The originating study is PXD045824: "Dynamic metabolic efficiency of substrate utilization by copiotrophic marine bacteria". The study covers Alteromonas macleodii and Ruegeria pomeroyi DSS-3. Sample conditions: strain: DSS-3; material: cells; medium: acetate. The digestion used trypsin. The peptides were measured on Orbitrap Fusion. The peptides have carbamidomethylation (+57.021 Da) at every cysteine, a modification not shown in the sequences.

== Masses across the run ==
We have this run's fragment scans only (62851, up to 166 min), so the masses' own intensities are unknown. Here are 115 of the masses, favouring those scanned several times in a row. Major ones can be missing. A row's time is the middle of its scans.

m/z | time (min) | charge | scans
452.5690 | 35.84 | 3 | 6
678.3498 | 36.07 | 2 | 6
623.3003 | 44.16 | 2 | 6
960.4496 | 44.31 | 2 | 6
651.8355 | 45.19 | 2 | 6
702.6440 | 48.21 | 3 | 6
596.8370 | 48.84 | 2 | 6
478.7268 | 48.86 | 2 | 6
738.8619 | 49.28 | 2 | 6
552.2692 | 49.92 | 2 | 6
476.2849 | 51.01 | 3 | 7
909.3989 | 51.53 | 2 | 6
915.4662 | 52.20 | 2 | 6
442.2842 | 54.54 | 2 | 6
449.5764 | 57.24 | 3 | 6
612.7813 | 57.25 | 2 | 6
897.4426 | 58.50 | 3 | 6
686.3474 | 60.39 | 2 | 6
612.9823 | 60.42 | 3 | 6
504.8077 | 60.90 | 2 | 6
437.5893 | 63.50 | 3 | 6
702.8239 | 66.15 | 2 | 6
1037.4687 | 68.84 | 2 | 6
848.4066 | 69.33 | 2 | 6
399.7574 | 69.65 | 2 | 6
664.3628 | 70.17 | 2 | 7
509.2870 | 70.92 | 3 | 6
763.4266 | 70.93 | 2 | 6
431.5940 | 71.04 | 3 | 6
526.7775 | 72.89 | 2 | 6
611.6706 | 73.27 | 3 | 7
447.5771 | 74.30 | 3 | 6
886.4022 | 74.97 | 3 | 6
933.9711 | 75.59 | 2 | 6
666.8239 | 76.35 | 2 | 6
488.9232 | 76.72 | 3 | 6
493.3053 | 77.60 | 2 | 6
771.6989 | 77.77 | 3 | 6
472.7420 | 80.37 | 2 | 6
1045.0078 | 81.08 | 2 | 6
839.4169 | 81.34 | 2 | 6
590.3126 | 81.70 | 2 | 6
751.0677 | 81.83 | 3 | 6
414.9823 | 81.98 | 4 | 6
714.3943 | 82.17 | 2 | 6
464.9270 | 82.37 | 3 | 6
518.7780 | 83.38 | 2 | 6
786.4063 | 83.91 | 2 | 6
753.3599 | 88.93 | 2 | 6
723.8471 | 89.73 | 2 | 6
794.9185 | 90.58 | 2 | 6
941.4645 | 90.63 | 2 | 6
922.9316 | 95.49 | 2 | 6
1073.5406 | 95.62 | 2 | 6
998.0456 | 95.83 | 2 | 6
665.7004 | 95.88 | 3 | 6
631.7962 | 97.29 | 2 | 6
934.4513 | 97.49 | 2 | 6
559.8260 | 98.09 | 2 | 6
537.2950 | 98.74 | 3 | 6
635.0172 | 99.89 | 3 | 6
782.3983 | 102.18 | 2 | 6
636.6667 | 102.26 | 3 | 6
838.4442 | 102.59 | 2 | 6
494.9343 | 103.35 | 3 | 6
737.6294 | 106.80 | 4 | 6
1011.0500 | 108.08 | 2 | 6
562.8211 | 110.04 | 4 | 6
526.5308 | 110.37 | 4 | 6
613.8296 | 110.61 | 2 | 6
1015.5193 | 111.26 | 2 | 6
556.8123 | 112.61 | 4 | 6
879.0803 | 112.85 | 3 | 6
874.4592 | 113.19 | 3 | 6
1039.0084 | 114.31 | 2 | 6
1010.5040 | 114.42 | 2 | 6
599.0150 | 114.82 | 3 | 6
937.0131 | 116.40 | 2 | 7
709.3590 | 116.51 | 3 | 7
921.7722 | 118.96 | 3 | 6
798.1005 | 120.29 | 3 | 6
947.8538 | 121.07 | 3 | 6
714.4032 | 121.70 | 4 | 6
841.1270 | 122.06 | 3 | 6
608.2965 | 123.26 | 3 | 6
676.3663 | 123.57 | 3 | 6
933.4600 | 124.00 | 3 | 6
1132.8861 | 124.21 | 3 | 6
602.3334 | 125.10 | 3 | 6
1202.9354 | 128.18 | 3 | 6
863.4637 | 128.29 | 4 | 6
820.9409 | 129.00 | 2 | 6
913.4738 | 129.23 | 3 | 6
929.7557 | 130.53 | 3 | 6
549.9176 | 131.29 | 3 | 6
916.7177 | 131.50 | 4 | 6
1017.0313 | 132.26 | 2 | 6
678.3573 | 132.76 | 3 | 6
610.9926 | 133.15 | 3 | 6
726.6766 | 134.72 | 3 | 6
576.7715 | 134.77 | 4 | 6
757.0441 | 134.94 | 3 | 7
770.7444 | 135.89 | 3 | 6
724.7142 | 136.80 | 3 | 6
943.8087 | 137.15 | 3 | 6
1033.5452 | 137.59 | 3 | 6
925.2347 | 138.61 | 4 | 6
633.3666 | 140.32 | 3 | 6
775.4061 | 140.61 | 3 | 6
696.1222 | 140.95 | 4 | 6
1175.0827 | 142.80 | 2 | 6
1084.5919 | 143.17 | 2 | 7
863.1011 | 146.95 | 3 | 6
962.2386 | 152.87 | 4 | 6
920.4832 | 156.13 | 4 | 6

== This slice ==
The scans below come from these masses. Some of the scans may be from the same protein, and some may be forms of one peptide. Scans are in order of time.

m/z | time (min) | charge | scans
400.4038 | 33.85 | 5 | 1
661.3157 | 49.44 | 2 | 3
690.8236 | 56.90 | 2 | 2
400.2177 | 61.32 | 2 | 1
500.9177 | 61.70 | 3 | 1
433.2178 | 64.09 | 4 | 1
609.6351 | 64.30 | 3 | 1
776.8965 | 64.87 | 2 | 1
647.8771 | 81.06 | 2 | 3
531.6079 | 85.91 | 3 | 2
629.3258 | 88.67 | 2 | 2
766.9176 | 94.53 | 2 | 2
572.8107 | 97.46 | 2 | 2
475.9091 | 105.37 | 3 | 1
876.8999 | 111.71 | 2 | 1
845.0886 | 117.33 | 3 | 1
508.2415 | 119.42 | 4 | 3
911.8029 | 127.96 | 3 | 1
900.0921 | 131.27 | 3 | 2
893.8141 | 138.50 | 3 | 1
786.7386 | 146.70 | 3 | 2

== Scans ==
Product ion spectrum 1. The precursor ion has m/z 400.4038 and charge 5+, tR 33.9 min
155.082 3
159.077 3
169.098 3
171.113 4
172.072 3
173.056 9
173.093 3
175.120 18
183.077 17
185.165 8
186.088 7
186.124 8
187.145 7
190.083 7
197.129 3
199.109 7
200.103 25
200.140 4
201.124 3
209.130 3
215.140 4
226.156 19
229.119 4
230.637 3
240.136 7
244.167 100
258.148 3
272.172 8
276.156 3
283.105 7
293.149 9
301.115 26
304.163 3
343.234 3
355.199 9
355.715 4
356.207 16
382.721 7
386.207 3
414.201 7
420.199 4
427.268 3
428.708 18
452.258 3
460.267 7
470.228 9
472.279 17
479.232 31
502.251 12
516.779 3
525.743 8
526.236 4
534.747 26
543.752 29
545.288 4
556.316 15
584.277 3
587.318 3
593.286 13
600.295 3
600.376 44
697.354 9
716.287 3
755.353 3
What each peak is: y2 244.167, y3 343.234, y4 472.279, b2 186.124, b6 587.318, y2-H2O 226.156, b2-NH3 169.098, b15-NH3^2 755.353
Peptide candidates:
* GKDSAKPANAGRDEEEVPK, 0.90
From: Capsule biosynthesis protein (HW564_11775, A0A850LHR6)

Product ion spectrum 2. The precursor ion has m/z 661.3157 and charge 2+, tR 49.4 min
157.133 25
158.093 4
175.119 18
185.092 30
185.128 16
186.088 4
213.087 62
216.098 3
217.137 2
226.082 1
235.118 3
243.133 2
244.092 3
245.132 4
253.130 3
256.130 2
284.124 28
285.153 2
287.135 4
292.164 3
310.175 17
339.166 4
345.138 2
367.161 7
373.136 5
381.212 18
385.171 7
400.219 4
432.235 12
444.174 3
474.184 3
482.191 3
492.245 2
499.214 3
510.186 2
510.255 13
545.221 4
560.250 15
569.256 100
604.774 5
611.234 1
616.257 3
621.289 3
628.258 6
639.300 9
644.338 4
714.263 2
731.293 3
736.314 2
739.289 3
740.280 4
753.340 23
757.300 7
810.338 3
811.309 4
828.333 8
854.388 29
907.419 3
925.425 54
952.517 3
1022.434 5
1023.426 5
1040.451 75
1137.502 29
What each peak is: y2 310.175, y3 381.212, y4 510.255, y5 639.300, y6 753.340, y7 854.388, y8 925.425, y9 1040.451, y10 1137.502, y10^2 569.256, y11^2 604.774, b2 185.128, y2-H2O 292.164, y4-H2O 492.245, y5-H2O 621.289, y6-NH3 736.314, y8-H2O 907.419, y9-H2O 1022.434, y9-NH3 1023.426, y10-H2O^2 560.250, a2 157.133, PD-CO internal 185.092, PD internal 213.087, TN internal 216.098, NE-H2O internal 226.082, NE internal 244.092, APD internal 284.124, ATN internal 287.135, TNE internal 345.138, NEE internal 373.136, PDAT internal 385.171, NEEA internal 444.174, TNEE internal 474.184, PDATN internal 499.214, PDATNE internal 628.258
Peptide candidates:
* LAPDATNEEAYK, 0.99
From: Capsule biosynthesis protein (HW564_11775, A0A850LHR6)

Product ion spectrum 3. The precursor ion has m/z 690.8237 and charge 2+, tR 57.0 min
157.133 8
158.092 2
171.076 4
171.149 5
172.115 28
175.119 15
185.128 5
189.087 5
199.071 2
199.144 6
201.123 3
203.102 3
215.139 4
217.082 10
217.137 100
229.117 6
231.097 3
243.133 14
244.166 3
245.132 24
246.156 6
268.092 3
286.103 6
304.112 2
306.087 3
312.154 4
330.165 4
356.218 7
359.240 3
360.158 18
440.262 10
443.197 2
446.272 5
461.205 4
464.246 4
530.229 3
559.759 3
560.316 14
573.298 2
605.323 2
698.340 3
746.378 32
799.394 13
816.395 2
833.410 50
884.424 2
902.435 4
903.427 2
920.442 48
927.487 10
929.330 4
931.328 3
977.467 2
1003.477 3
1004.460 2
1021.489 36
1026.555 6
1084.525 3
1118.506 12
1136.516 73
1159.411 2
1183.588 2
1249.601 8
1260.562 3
What each peak is: y1 175.119, y2 246.156, y3 359.240, y4 446.272, y5 560.316, y7 746.378, y8 833.410, y9 920.442, y10 1021.489, y11 1136.516, y12 1249.601, b2 245.132, b3 360.158, b4 461.205, y1-NH3 158.092, y9-H2O 902.435, y10-H2O 1003.477, y10-NH3 1004.460, y11-H2O 1118.506, y11-H2O^2 559.759, b4-H2O 443.197, b5-H2O 530.229, a2 217.137, LA-CO internal 157.133, TS-H2O internal 171.076, LA internal 185.128, TS internal 189.087, DT-H2O internal 199.071, SL internal 201.123, DT internal 217.082, LD internal 229.117, DTS-H2O internal 286.103, DTS internal 304.112, LDT-H2O internal 312.154, LDT internal 330.165
Peptide candidates:
* MLDTSSGENSLAR, 0.99
From: Capsule biosynthesis protein (HW564_11775, A0A850LHR6)
Probably co-isolated: LEIVKTEEPPAR/2 at m/z 691.39, with b2 243.133, b3 356.218, y4 440.262, y7 799.394, y8 927.487, y9 1026.555

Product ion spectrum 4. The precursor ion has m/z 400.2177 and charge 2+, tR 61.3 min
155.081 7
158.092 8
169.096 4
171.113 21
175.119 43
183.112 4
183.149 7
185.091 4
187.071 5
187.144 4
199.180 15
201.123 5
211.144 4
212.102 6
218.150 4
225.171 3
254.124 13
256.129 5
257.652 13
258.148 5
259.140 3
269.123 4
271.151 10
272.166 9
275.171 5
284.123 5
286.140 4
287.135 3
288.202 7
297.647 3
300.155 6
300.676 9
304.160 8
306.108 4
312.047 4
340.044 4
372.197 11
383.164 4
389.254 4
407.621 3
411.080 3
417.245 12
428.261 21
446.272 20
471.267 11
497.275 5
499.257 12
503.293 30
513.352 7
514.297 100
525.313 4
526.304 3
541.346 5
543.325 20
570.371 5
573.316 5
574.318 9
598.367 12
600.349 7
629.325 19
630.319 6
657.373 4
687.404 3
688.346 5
What each peak is: y1 175.119, y2 304.160, y3 417.245, y4 514.297, y4^2 257.652, y5 629.325, b2 171.113, b3 286.140, y1-NH3 158.092, y2-NH3 287.135, y4-NH3 497.275, a3 258.148
Peptide candidates:
* GIDPLER, 0.99
From: Capsule biosynthesis protein (HW564_11775, A0A850LHR6)
Probably co-isolated: RLSALGPGGLTR/3 at m/z 399.91, with b4 428.261, y4 446.272, y5 503.293, b5 541.346, b6 598.367, y6 600.349

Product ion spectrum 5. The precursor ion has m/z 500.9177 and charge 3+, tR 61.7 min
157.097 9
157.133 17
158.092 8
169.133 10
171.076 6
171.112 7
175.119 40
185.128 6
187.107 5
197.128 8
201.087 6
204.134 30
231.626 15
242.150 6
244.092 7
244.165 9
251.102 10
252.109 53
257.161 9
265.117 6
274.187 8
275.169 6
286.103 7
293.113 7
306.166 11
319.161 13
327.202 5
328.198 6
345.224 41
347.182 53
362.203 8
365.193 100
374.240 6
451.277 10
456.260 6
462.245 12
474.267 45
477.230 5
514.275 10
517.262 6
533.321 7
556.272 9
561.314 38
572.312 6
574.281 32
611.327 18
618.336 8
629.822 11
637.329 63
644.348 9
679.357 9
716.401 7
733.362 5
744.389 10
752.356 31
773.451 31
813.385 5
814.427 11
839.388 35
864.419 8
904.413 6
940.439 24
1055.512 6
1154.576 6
What each peak is: y1 175.119, y2 274.187, y3 345.224, y4 474.267, y5 637.329, y6 752.356, y7 839.388, y8 940.439, b2 252.109, b3 365.193, b4 462.245, b4^2 231.626, b5 561.314, b8 864.419, y1-NH3 158.092, y2-NH3 257.161, y3-NH3 328.198, y4-H2O 456.260, b3-H2O 347.182, b6-H2O 644.348, a5 533.321, PV-CO internal 169.133, AV internal 171.112, PV internal 197.128, EA internal 201.087, YE-CO internal 265.117, YE internal 293.113
Peptide candidates:
* HNLPVTSDYEAVR, 0.99
From: Capsule biosynthesis protein (HW564_11775, A0A850LHR6)

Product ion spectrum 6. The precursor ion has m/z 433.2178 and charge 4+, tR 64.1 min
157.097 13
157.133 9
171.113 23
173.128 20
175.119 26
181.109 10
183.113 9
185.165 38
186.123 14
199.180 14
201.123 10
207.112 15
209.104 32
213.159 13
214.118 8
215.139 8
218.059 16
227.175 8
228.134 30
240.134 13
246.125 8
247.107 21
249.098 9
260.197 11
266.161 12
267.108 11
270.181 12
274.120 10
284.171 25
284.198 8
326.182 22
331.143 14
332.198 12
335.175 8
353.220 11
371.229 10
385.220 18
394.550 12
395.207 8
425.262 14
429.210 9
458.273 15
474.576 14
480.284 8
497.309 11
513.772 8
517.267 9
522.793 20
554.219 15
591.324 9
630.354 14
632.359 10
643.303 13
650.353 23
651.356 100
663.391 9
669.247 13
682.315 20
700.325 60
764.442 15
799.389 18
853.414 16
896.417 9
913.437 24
What each peak is: none made
Peptide candidates: no reliable match

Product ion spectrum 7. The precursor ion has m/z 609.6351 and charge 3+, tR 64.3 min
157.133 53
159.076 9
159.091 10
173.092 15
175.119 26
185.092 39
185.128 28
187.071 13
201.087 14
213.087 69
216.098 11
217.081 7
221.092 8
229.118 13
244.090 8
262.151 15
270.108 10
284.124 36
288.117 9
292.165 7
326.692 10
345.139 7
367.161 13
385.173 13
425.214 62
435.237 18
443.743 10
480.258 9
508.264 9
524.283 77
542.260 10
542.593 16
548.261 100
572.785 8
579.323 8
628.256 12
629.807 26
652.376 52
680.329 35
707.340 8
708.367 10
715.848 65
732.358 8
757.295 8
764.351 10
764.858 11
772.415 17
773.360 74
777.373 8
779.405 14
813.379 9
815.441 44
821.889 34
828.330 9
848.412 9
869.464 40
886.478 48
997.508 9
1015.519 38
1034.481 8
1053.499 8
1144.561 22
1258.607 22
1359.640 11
Relative to scan 2, the neutral mass is about 505.27 Da heavier. Shared peaks include scan 2's b2. Moved by the same mass: that scan's y2 to 815.441 (y6 here), y3 to 886.478 (y7 here), y4 to 1015.519 (y8 here), y5 to 1144.561 (y9 here), y6 to 1258.607 (y10 here).
What each peak is: y1 175.119, y2 262.151, y3 425.214, y4 524.283, y5 652.376, y5^2 326.692, y6 815.441, y7 886.478, y7^2 443.743, y8 1015.519, y8^2 508.264, y9 1144.561, y9^2 572.785, y10 1258.607, y10^2 629.807, y11 1359.640, y11^2 680.329, y12^2 715.848, y13^2 773.360, y14^2 821.889, y14^3 548.261, b2 185.128, y8-H2O 997.508, y12-NH3^2 707.340, y13-H2O^2 764.351, y14-NH3^2 813.379, a2 157.133, DA-CO internal 159.076, AT internal 173.092, PD-CO internal 185.092, DA internal 187.071, EA internal 201.087, PD internal 213.087, TN internal 216.098, NE internal 244.090, DAT-H2O internal 270.108, APD internal 284.124, DAT internal 288.117, YK internal 292.165, TNE internal 345.139, PDAT internal 385.173, PDATNE internal 628.256, y13-H2O^2+i 764.858
Peptide candidates:
* LAPDATNEEAYKVYSR, 0.99
From: Capsule biosynthesis protein (HW564_11775, A0A850LHR6)

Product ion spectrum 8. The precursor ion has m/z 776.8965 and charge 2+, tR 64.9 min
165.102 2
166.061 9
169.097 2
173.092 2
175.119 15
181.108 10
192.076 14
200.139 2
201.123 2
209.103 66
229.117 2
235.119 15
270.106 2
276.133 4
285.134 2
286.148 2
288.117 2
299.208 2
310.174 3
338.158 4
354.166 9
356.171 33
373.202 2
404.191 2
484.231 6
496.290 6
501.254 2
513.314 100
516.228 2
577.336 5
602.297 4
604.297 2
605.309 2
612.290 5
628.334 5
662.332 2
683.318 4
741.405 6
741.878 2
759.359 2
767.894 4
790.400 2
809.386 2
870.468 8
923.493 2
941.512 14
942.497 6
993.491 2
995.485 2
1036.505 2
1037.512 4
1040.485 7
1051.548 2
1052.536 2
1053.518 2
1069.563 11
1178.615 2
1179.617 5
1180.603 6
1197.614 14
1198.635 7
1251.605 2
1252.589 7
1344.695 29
What each peak is: y1 175.119, y4 513.314, y5 628.334, y7 870.468, y8 941.512, y9 1069.563, y10 1197.614, y11 1344.695, b2 209.103, b3 356.171, b4 484.231, b5 612.290, b6 683.318, b9 1040.485, y2-NH3 286.148, y4-NH3 496.290, y8-H2O 923.493, y9-H2O 1051.548, y9-NH3 1052.536, y10-H2O 1179.617, y10-NH3 1180.603, b3-H2O 338.158, a2 181.108, parent-H2O^2 767.894, ID-CO internal 201.123, ID internal 229.117, FQ internal 276.133, HF internal 285.134, FQQ internal 404.191
Peptide candidates:
* AHFQQAEIDPIQR, 0.99
From: Capsule biosynthesis protein (HW564_11775, A0A850LHR6)

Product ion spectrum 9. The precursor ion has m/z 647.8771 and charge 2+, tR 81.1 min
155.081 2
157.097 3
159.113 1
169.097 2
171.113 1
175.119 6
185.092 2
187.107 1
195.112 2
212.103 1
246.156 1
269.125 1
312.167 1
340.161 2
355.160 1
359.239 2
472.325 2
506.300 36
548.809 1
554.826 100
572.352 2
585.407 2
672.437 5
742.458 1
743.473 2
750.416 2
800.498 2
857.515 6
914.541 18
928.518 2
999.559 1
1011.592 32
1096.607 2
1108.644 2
What each peak is: y1 175.119, y2 246.156, y3 359.239, y4 472.325, y5 585.407, y6 672.437, y7 743.473, y8 800.498, y9 857.515, y10 914.541, y11 1011.592, y11^2 506.300, y12 1108.644, y12^2 554.826, b2 187.107, b2-H2O 169.097, a2 159.113, PG internal 155.081, SP-CO internal 157.097, SP internal 185.092, PP internal 195.112, PGG internal 212.103, PGGG internal 269.125, PGGGA internal 340.161
Peptide candidates:
* VSPPGGGASLILAR, 0.99
From: Glyoxalase family protein (SPO2570, Q5LQC2)

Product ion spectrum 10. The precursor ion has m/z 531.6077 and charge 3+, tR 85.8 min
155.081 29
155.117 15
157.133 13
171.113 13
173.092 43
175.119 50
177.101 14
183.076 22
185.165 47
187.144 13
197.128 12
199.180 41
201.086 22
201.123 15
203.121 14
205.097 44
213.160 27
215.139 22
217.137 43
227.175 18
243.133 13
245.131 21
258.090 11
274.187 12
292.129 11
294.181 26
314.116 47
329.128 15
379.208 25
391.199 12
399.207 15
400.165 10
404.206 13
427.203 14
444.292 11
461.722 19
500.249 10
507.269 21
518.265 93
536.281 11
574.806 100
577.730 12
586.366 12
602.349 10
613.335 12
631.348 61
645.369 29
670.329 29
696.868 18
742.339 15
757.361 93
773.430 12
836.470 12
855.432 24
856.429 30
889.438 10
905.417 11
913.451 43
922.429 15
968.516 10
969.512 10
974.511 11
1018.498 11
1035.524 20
What each peak is: y2 294.181, y4 536.281, y6^2 404.206, y7 922.429, y7^2 461.722, y8 1035.524, y8^2 518.265, y9^2 574.806, y10^2 631.348, y11^2 696.868, b2 201.086, y3-NH3 391.199, y7-NH3 905.417, y8-NH3 1018.498, b2-H2O 183.076, b3-H2O 314.116, b4-H2O 427.203, a2 173.092, LDRD internal 500.249
Peptide candidates:
* EAMLLLDRDQNFK, 0.99
From: Capsule biosynthesis protein (HW564_11775, A0A850LHR6)

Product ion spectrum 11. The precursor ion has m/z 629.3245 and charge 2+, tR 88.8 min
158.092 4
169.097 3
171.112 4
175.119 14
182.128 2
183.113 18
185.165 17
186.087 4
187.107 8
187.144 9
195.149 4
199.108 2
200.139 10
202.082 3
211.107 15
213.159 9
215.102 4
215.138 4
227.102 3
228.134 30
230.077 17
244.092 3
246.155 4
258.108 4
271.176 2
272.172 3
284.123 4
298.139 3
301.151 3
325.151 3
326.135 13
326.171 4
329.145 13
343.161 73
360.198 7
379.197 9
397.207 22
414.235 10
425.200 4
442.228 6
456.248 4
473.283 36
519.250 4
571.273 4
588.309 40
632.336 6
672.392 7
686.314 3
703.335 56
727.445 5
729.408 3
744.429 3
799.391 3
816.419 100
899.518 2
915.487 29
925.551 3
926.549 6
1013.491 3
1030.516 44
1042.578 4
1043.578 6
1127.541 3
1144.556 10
What each peak is: y1 175.119, y2 246.155, y3 360.198, y4 473.283, y5 588.309, y6 703.335, y7 816.419, y8 915.487, y9 1030.516, y10 1144.556, b2 228.134, b3 343.161, b4 442.228, y1-NH3 158.092, y6-NH3 686.314, y7-NH3 799.391, y9-NH3 1013.491, b2-NH3 211.107, b3-H2O 325.151, b3-NH3 326.135, b4-NH3 425.200, a2 200.139, a4 414.235, VL-CO internal 185.165, NA internal 186.087, DV-CO internal 187.107, ND-CO internal 202.082, VL internal 213.159, DV internal 215.102, ND internal 230.077, NDV internal 329.145
Peptide candidates:
* LNDVLDDLNAR, 0.99
From: Capsule biosynthesis protein (HW564_11775, A0A850LHR6)

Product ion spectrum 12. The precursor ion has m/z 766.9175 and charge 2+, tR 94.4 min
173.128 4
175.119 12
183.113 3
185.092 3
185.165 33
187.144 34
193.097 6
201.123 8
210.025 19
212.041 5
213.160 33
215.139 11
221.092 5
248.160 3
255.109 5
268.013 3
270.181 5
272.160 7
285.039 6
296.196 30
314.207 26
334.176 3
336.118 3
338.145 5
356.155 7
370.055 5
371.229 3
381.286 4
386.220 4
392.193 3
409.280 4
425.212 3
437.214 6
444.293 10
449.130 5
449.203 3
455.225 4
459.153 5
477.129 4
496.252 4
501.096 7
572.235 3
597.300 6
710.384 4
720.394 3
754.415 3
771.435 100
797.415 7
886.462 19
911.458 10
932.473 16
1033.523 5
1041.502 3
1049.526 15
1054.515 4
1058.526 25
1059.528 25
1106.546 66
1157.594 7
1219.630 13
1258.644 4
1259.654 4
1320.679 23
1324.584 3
What each peak is: y1 175.119, y4 444.293, y7 771.435, y7^2 386.220, y8 886.462, y9 1049.526, y10 1106.546, y11 1219.630, y12 1320.679, b2 213.160, b3 314.207, y7-NH3 754.415, b3-H2O 296.196, b4-H2O 409.280, a2 185.165, VT-CO internal 173.128, VT-H2O internal 183.113, TI-CO internal 187.144, GY-CO internal 193.097, VT internal 201.123, TI internal 215.139, GY internal 221.092, GVI internal 270.181, TIG internal 272.160, IGY internal 334.176, GYD internal 336.118, VTIG internal 371.229, IGYD internal 449.203
Peptide candidates:
* IVTIGYDPTEGVIR, 0.99
From: Capsule biosynthesis protein (HW564_11775, A0A850LHR6)
Probably co-isolated: GGGTTVFNSLTASYR/2 at m/z 765.88, with y3 425.212, y4 496.252, y5 597.300, y6 710.384, y7 797.415, y8 911.458, y9 1058.526, y10 1157.594, y11 1258.644

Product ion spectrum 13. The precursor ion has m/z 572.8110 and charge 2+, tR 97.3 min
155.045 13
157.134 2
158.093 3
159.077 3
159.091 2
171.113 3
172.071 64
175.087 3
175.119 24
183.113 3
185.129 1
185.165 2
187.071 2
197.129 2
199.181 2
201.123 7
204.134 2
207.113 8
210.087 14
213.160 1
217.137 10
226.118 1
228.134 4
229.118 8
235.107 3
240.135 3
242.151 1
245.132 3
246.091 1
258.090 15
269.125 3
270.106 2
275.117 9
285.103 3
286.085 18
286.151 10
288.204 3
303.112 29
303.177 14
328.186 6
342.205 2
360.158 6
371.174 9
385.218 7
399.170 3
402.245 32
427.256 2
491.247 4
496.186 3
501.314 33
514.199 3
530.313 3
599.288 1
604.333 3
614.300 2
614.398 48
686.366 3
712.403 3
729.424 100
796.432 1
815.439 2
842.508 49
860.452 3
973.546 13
What each peak is: y1 175.119, y2 303.177, y3 402.245, y4 501.314, y5 614.398, y6 729.424, y7 842.508, y8 973.546, b2 172.071, b3 303.112, y1-NH3 158.093, y2-NH3 286.151, y3-NH3 385.218, y6-NH3 712.403, b2-NH3 155.045, b3-H2O 285.103, b3-NH3 286.085, b4-NH3 399.170, b5-NH3 514.199, a3 275.117, LV-CO internal 185.165, LD-CO internal 201.123, LV internal 213.160, ML-CO internal 217.137, VQ internal 228.134, LD internal 229.118, ML internal 245.132, NM internal 246.091, DLV internal 328.186, LDL internal 342.205, MLD internal 360.158, DLVV internal 427.256
Peptide candidates:
* GNMLDLVVQR, 0.99
From: Capsule biosynthesis protein (HW564_11775, A0A850LHR6)

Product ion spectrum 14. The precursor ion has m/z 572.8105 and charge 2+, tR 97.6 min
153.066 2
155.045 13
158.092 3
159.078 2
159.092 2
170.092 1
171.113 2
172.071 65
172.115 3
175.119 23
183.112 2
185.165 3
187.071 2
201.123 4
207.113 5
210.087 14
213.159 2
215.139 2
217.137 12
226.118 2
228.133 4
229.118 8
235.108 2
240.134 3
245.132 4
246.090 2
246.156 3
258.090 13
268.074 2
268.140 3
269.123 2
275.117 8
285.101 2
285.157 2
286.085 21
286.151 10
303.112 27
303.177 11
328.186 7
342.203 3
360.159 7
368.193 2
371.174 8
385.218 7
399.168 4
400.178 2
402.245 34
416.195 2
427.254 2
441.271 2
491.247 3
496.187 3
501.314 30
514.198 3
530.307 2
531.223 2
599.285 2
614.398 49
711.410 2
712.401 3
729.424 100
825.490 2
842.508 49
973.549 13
Same precursor as scan 13 and at about the same time. Shared peaks include scan 13's y1, y2, y3, y4, y5, y6, y7 and y8.
What each peak is: y1 175.119, y2 303.177, y3 402.245, y4 501.314, y5 614.398, y6 729.424, y7 842.508, y8 973.549, b2 172.071, b3 303.112, b4 416.195, b5 531.223, y1-NH3 158.092, y2-NH3 286.151, y3-NH3 385.218, y6-H2O 711.410, y6-NH3 712.401, y7-NH3 825.490, b2-NH3 155.045, b3-H2O 285.101, b3-NH3 286.085, b4-NH3 399.168, b5-NH3 514.198, a3 275.117, LV-CO internal 185.165, LD-CO internal 201.123, LV internal 213.159, ML-CO internal 217.137, VQ internal 228.133, LD internal 229.118, ML internal 245.132, NM internal 246.090, DLV internal 328.186, LDL internal 342.203, MLD internal 360.159, DLVV internal 427.254, LDLV internal 441.271
Peptide candidates:
* GNMLDLVVQR, 0.99
From: Capsule biosynthesis protein (HW564_11775, A0A850LHR6)

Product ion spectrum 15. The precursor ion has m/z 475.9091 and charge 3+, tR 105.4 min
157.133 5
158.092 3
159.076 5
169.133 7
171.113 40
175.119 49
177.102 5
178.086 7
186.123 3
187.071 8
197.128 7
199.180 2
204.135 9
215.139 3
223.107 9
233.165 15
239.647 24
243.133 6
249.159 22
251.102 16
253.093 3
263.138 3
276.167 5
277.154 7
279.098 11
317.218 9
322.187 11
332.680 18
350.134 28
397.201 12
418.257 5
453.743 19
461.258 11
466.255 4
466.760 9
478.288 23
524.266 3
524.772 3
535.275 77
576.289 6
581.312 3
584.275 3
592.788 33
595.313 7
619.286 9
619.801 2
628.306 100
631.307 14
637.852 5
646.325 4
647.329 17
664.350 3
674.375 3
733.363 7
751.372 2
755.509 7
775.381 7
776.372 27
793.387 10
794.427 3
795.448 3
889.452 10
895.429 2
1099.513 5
What each peak is: y1 175.119, y3 478.288, y3^2 239.647, y5 664.350, y5^2 332.680, y6 793.387, y6^2 397.201, y7^2 453.743, y8^2 535.275, y9^2 592.788, y10^2 628.306, b2 171.113, y1-NH3 158.092, y3-NH3 461.258, y4-NH3 576.289, y5-NH3 647.329, y6-H2O 775.381, y6-NH3 776.372, y7-NH3 889.452, y9-NH3^2 584.275, AD-CO internal 159.076, AD internal 187.071, IE-CO internal 215.139, IE internal 243.133, YI-CO internal 249.159, DY-CO internal 251.102, YI internal 277.154, DY internal 279.098, ADY internal 350.134
Peptide candidates:
* GIADYIEADFRR, 0.99
From: Ornithine cyclodeaminase (arcB, Q5LRK6)

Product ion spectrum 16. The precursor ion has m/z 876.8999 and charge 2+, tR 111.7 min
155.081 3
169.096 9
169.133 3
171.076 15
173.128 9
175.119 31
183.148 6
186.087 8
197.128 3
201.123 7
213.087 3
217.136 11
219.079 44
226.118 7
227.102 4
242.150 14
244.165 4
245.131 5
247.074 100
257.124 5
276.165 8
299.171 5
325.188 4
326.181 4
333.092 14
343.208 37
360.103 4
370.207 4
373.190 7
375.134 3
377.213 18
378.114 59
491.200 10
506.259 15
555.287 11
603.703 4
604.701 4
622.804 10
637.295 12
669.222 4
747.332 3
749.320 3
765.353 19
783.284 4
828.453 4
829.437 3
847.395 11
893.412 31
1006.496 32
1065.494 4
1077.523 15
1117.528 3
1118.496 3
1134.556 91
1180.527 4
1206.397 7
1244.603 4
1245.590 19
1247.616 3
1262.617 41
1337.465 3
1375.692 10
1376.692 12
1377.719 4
What each peak is: y1 175.119, y2 276.165, y3 377.213, y4 506.259, y5 637.295, y6 765.353, y7 893.412, y8 1006.496, y10 1134.556, y11 1262.617, y12 1375.692, b2 247.074, b3 378.114, b4 491.200, y10-NH3 1117.528, y11-H2O 1244.603, y11-NH3 1245.590, y11-H2O^2 622.804, b3-H2O 360.103, a2 219.079, QG internal 186.087, ML-CO internal 217.136, LQ internal 242.150, ML internal 245.131, QQ internal 257.124, LQG internal 299.171, LQQ internal 370.207, MLQ internal 373.190, y12+i 1376.692
Peptide candidates:
* DMMLQGALQQMETTR, 0.90
From: Capsule biosynthesis protein (HW564_11775, A0A850LHR6)

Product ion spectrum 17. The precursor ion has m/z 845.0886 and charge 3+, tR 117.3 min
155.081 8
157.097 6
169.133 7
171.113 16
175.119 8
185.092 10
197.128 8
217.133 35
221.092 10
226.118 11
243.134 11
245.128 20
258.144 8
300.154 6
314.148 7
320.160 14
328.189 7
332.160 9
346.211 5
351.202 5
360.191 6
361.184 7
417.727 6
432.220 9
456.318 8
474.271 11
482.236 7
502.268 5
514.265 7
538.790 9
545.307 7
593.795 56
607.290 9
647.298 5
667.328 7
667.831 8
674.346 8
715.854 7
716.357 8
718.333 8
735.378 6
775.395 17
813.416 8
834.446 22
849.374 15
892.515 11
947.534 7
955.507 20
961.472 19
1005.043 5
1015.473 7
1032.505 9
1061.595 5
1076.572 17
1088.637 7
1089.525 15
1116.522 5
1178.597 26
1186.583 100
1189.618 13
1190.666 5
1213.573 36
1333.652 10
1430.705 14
What each peak is: y3 351.202, y4 514.265, y7 813.416, y9 1015.473, y10 1116.522, y11 1213.573, y11^2 607.290, b2 171.113, b3 258.144, b5 482.236, b8 735.378, b9 834.446, b9^2 417.727, b10 947.534, b10^2 474.271, b11 1076.572, b11^2 538.790, GEL internal 300.154
Peptide candidates:
* VASHSPVGVIELMPTSDGELYGFK, 0.99
From: Ornithine cyclodeaminase (arcB, Q5LRK6)
Probably co-isolated: GLSPFPGAWTEIAGER/2 at m/z 844.43, with y1 175.119, y3 361.184, y4 432.220, b5 502.268, y5 545.307, y6 674.346, y7 775.395, y8 961.472, y9 1032.505, y10 1089.525, y11 1186.583, y12 1333.652, y13 1430.705

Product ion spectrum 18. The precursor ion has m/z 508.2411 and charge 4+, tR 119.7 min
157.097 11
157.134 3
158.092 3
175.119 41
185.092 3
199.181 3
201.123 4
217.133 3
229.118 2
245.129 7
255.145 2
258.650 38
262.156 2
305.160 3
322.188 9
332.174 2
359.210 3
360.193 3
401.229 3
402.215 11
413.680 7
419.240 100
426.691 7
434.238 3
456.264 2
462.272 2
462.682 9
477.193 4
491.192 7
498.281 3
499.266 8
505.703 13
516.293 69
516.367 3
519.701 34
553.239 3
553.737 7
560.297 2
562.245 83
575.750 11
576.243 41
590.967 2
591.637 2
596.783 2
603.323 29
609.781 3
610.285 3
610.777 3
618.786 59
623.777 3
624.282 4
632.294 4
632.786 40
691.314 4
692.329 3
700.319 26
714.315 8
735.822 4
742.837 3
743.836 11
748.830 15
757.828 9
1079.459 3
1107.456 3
What each peak is: none made
Peptide candidates: not identified

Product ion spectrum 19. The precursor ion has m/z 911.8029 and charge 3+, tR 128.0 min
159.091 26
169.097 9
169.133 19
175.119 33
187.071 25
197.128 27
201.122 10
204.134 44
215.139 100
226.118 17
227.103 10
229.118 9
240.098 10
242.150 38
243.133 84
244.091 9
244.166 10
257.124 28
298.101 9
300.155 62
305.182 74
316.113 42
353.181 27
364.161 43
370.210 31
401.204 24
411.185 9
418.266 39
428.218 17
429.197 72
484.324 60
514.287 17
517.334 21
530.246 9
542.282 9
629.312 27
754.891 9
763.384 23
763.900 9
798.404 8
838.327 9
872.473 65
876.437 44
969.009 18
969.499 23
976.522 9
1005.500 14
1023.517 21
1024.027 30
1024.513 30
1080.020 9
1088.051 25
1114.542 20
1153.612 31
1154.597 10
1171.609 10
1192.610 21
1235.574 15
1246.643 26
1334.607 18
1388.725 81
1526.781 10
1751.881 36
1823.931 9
What each peak is: y2 204.134, y3 305.182, y4 418.266, y5 517.334, y10 1192.610, y12 1388.725, y15 1751.881, y15^2 876.437, b2 243.133, b3 300.155, b4 429.197, b5 542.282, b7 798.404, y4-NH3^2 201.122, y13-NH3^2 754.891, y18-H2O^2 1023.517, y18-NH3^2 1024.027, y19-NH3^2 1088.051, b4-H2O 411.185, a2 215.139, a4 401.204, a5 514.287, AP internal 169.097, PV-CO internal 169.133, EG internal 187.071, PV internal 197.128, PE internal 227.103, IQ internal 242.150, QQ internal 257.124, EGE-H2O internal 298.101, EGE internal 316.113, PEH internal 364.161, IQQ internal 370.210, immonium W 159.091
Peptide candidates:
* IEGEIQQLAPEHPVTEMWQVITGK, 0.99
From: Ornithine cyclodeaminase (arcB, Q5LRK6)

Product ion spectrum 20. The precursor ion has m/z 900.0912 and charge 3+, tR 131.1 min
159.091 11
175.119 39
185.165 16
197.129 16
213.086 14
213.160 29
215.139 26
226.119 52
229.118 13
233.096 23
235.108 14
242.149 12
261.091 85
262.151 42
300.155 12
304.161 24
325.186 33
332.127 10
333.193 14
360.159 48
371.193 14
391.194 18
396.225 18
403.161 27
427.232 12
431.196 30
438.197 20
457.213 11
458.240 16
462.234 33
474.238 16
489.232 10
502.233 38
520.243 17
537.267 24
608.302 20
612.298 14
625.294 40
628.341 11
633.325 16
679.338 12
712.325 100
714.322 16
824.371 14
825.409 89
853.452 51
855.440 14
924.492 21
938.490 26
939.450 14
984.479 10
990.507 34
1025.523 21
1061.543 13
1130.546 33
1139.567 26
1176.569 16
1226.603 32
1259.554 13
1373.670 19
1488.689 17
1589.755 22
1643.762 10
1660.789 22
What each peak is: y1 175.119, y2 262.151, y3 391.194, y4 462.234, y5 625.294, y6 712.325, y7 825.409, y8 938.490, y9 1025.523, y10 1139.567, y11 1226.603, y12 1373.670, y13 1488.689, y14 1589.755, y15 1660.789, b2 261.091, b3 360.159, b4 431.196, b5 502.233, y15-NH3 1643.762, y18-NH3^2 984.479, a2 233.096, a5 474.238, PD internal 213.086, PQ internal 226.119, EV internal 229.118, FS internal 235.108, VAA internal 242.149, EVA internal 300.155, PQV internal 325.186, EVAA internal 371.193, PQVA internal 396.225, PDPQ internal 438.197, PDPQV internal 537.267, PDPQVA internal 608.302, PQVATD internal 612.298
Peptide candidates:
* MEVAAPDPQVATDFSNSLLSYAESR, 0.99
From: Capsule biosynthesis protein (HW564_11775, A0A850LHR6)

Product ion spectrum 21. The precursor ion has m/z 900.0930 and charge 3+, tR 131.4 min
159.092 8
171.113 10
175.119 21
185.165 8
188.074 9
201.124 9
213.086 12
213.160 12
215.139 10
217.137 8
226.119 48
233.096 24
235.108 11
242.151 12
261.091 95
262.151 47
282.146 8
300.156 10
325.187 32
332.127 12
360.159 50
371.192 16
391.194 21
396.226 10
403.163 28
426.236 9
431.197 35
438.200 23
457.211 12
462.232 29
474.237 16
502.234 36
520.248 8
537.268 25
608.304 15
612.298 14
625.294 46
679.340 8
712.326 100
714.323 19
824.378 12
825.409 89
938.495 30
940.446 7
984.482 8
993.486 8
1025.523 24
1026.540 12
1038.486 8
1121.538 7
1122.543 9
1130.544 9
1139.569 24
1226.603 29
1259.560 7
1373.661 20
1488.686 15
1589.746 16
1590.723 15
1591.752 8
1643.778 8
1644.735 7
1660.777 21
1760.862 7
Same precursor as scan 20 and at about the same time. Recurring here: that scan's y8, y9, y10, y11, y12, y13, y14 and y15.
What each peak is: y1 175.119, y2 262.151, y3 391.194, y4 462.232, y5 625.294, y6 712.326, y7 825.409, y8 938.495, y9 1025.523, y10 1139.569, y11 1226.603, y12 1373.661, y13 1488.686, y14 1589.746, y15 1660.777, b2 261.091, b3 360.159, b4 431.197, b5 502.234, b10 1038.486, y10-NH3 1122.543, a2 233.096, a5 474.237, VA internal 171.113, SL internal 201.124, PD internal 213.086, PQ internal 226.119, FS internal 235.108, VAA internal 242.151, EVA-H2O internal 282.146, EVA internal 300.156, PQV internal 325.187, EVAA internal 371.192, PQVA internal 396.226, PDPQ internal 438.200, PDPQV internal 537.268, PDPQVA internal 608.304, PQVATD internal 612.298
Peptide candidates:
* MEVAAPDPQVATDFSNSLLSYAESR, 0.99
From: Capsule biosynthesis protein (HW564_11775, A0A850LHR6)

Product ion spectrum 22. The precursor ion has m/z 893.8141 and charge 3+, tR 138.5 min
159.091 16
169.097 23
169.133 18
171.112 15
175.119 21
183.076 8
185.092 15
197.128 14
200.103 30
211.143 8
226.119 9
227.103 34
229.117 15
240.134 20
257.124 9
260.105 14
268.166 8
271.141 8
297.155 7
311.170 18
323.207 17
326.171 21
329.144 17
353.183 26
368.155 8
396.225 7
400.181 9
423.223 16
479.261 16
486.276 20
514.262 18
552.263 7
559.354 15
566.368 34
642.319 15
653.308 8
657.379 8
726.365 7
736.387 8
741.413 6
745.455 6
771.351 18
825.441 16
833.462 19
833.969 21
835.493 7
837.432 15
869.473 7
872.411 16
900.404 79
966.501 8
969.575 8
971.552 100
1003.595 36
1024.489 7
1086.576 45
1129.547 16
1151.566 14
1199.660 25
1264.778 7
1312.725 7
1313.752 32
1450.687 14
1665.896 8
What each peak is: y1 175.119, y5 559.354, y7 745.455, y9 971.552, y9^2 486.276, y10 1086.576, y11 1199.660, b2 200.103, b3 329.144, b4 400.181, b2-NH3 183.076, b8-NH3 837.432, QGA internal 257.124, LDP internal 326.171
Peptide candidates:
* AQEALVELQQQGALLDPESVIASLR via the M+1 peak, 0.70
* AQEALVELQ[Deamidated]QQGALLDPESVIASLR, 0.05
* AQEALVELQQ[Deamidated]QGALLDPESVIASLR, 0.05
* AQEALVELQQQ[Deamidated]GALLDPESVIASLR, 0.05
From: Capsule biosynthesis protein (HW564_11775, A0A850LHR6)

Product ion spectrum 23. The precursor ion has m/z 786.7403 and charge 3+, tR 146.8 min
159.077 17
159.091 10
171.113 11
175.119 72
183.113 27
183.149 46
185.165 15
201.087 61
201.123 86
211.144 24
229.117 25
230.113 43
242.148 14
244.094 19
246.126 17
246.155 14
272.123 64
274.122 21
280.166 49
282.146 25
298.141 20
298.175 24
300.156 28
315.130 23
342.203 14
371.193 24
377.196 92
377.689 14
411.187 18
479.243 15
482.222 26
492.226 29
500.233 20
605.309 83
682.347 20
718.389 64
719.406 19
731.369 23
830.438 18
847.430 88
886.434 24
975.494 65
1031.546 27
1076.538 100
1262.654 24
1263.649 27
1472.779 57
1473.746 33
What each peak is: y1 175.119, y2 246.155, y3 377.196, y4 492.226, y5 605.309, y6 718.389, y7 847.430, y8 975.494, y9 1076.538, y11 1262.654, y13 1472.779, b2 229.117, b3 300.156, b5 500.233, b8 886.434, y8-H2O^2 479.243, b3-H2O 282.146, b4-H2O 411.187, b5-H2O 482.222, a2 201.123, VA internal 171.113, LP-CO internal 183.149, AE internal 201.087, LP internal 211.144, TQ internal 230.113, IC-CO internal 246.126, AEA internal 272.123, IC internal 274.122, PLS-H2O internal 280.166, PLS internal 298.175, LID internal 342.203, QEL internal 371.193, y11+i 1263.649
Peptide candidates:
* EVAEAICLPLSVTQELIDMAR, 0.99
From: ATPase (SPO3096, Q5LNV7)

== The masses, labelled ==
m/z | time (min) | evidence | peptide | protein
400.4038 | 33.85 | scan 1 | GKDSAKPANAGRDEEEVPK | Capsule biosynthesis protein (A0A850LHR6)
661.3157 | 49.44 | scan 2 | LAPDATNEEAYK | Capsule biosynthesis protein (A0A850LHR6)
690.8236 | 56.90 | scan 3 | MLDTSSGENSLAR | Capsule biosynthesis protein (A0A850LHR6)
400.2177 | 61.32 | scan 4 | GIDPLER | Capsule biosynthesis protein (A0A850LHR6)
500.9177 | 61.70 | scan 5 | HNLPVTSDYEAVR | Capsule biosynthesis protein (A0A850LHR6)
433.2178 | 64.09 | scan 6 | no label | -
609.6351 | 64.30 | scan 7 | LAPDATNEEAYKVYSR | Capsule biosynthesis protein (A0A850LHR6)
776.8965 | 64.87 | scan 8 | AHFQQAEIDPIQR | Capsule biosynthesis protein (A0A850LHR6)
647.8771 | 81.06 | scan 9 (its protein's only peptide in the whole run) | VSPPGGGASLILAR | Glyoxalase family protein (Q5LQC2) (rests on one peptide)
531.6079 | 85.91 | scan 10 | EAMLLLDRDQNFK | Capsule biosynthesis protein (A0A850LHR6)
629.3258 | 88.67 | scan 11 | LNDVLDDLNAR | Capsule biosynthesis protein (A0A850LHR6)
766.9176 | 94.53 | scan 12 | IVTIGYDPTEGVIR | Capsule biosynthesis protein (A0A850LHR6)
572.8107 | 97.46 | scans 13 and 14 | GNMLDLVVQR | Capsule biosynthesis protein (A0A850LHR6)
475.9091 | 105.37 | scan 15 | GIADYIEADFRR | arcB
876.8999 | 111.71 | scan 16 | DMMLQGALQQMETTR | Capsule biosynthesis protein (A0A850LHR6)
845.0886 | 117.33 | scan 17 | VASHSPVGVIELMPTSDGELYGFK | arcB
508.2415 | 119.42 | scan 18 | no label | -
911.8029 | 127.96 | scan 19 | IEGEIQQLAPEHPVTEMWQVITGK | arcB
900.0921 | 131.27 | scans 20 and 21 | MEVAAPDPQVATDFSNSLLSYAESR | Capsule biosynthesis protein (A0A850LHR6)
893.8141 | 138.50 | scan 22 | AQEALVELQQQGALLDPESVIASLR via the M+1 peak (uncertain) | Capsule biosynthesis protein (A0A850LHR6)
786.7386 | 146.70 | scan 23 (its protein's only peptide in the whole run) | EVAEAICLPLSVTQELIDMAR | ATPase (Q5LNV7) (rests on one peptide)

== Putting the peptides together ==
- Scans 1, 2, 3, 4, 5, 7, 8, 10, 11, 12, 13, 14, 16, 20, 21 and 22: 14 peptides of Capsule biosynthesis protein (HW564_11775, A0A850LHR6). These scans cover residues 116-128, 134-169, 286-366, 396-420, 461-484 and 500-514 of its 572 residues.
- Scans 15, 17 and 19: 3 peptides of Ornithine cyclodeaminase (arcB, Q5LRK6). These scans cover residues 36-47, 57-80 and 265-288 of its 354 residues.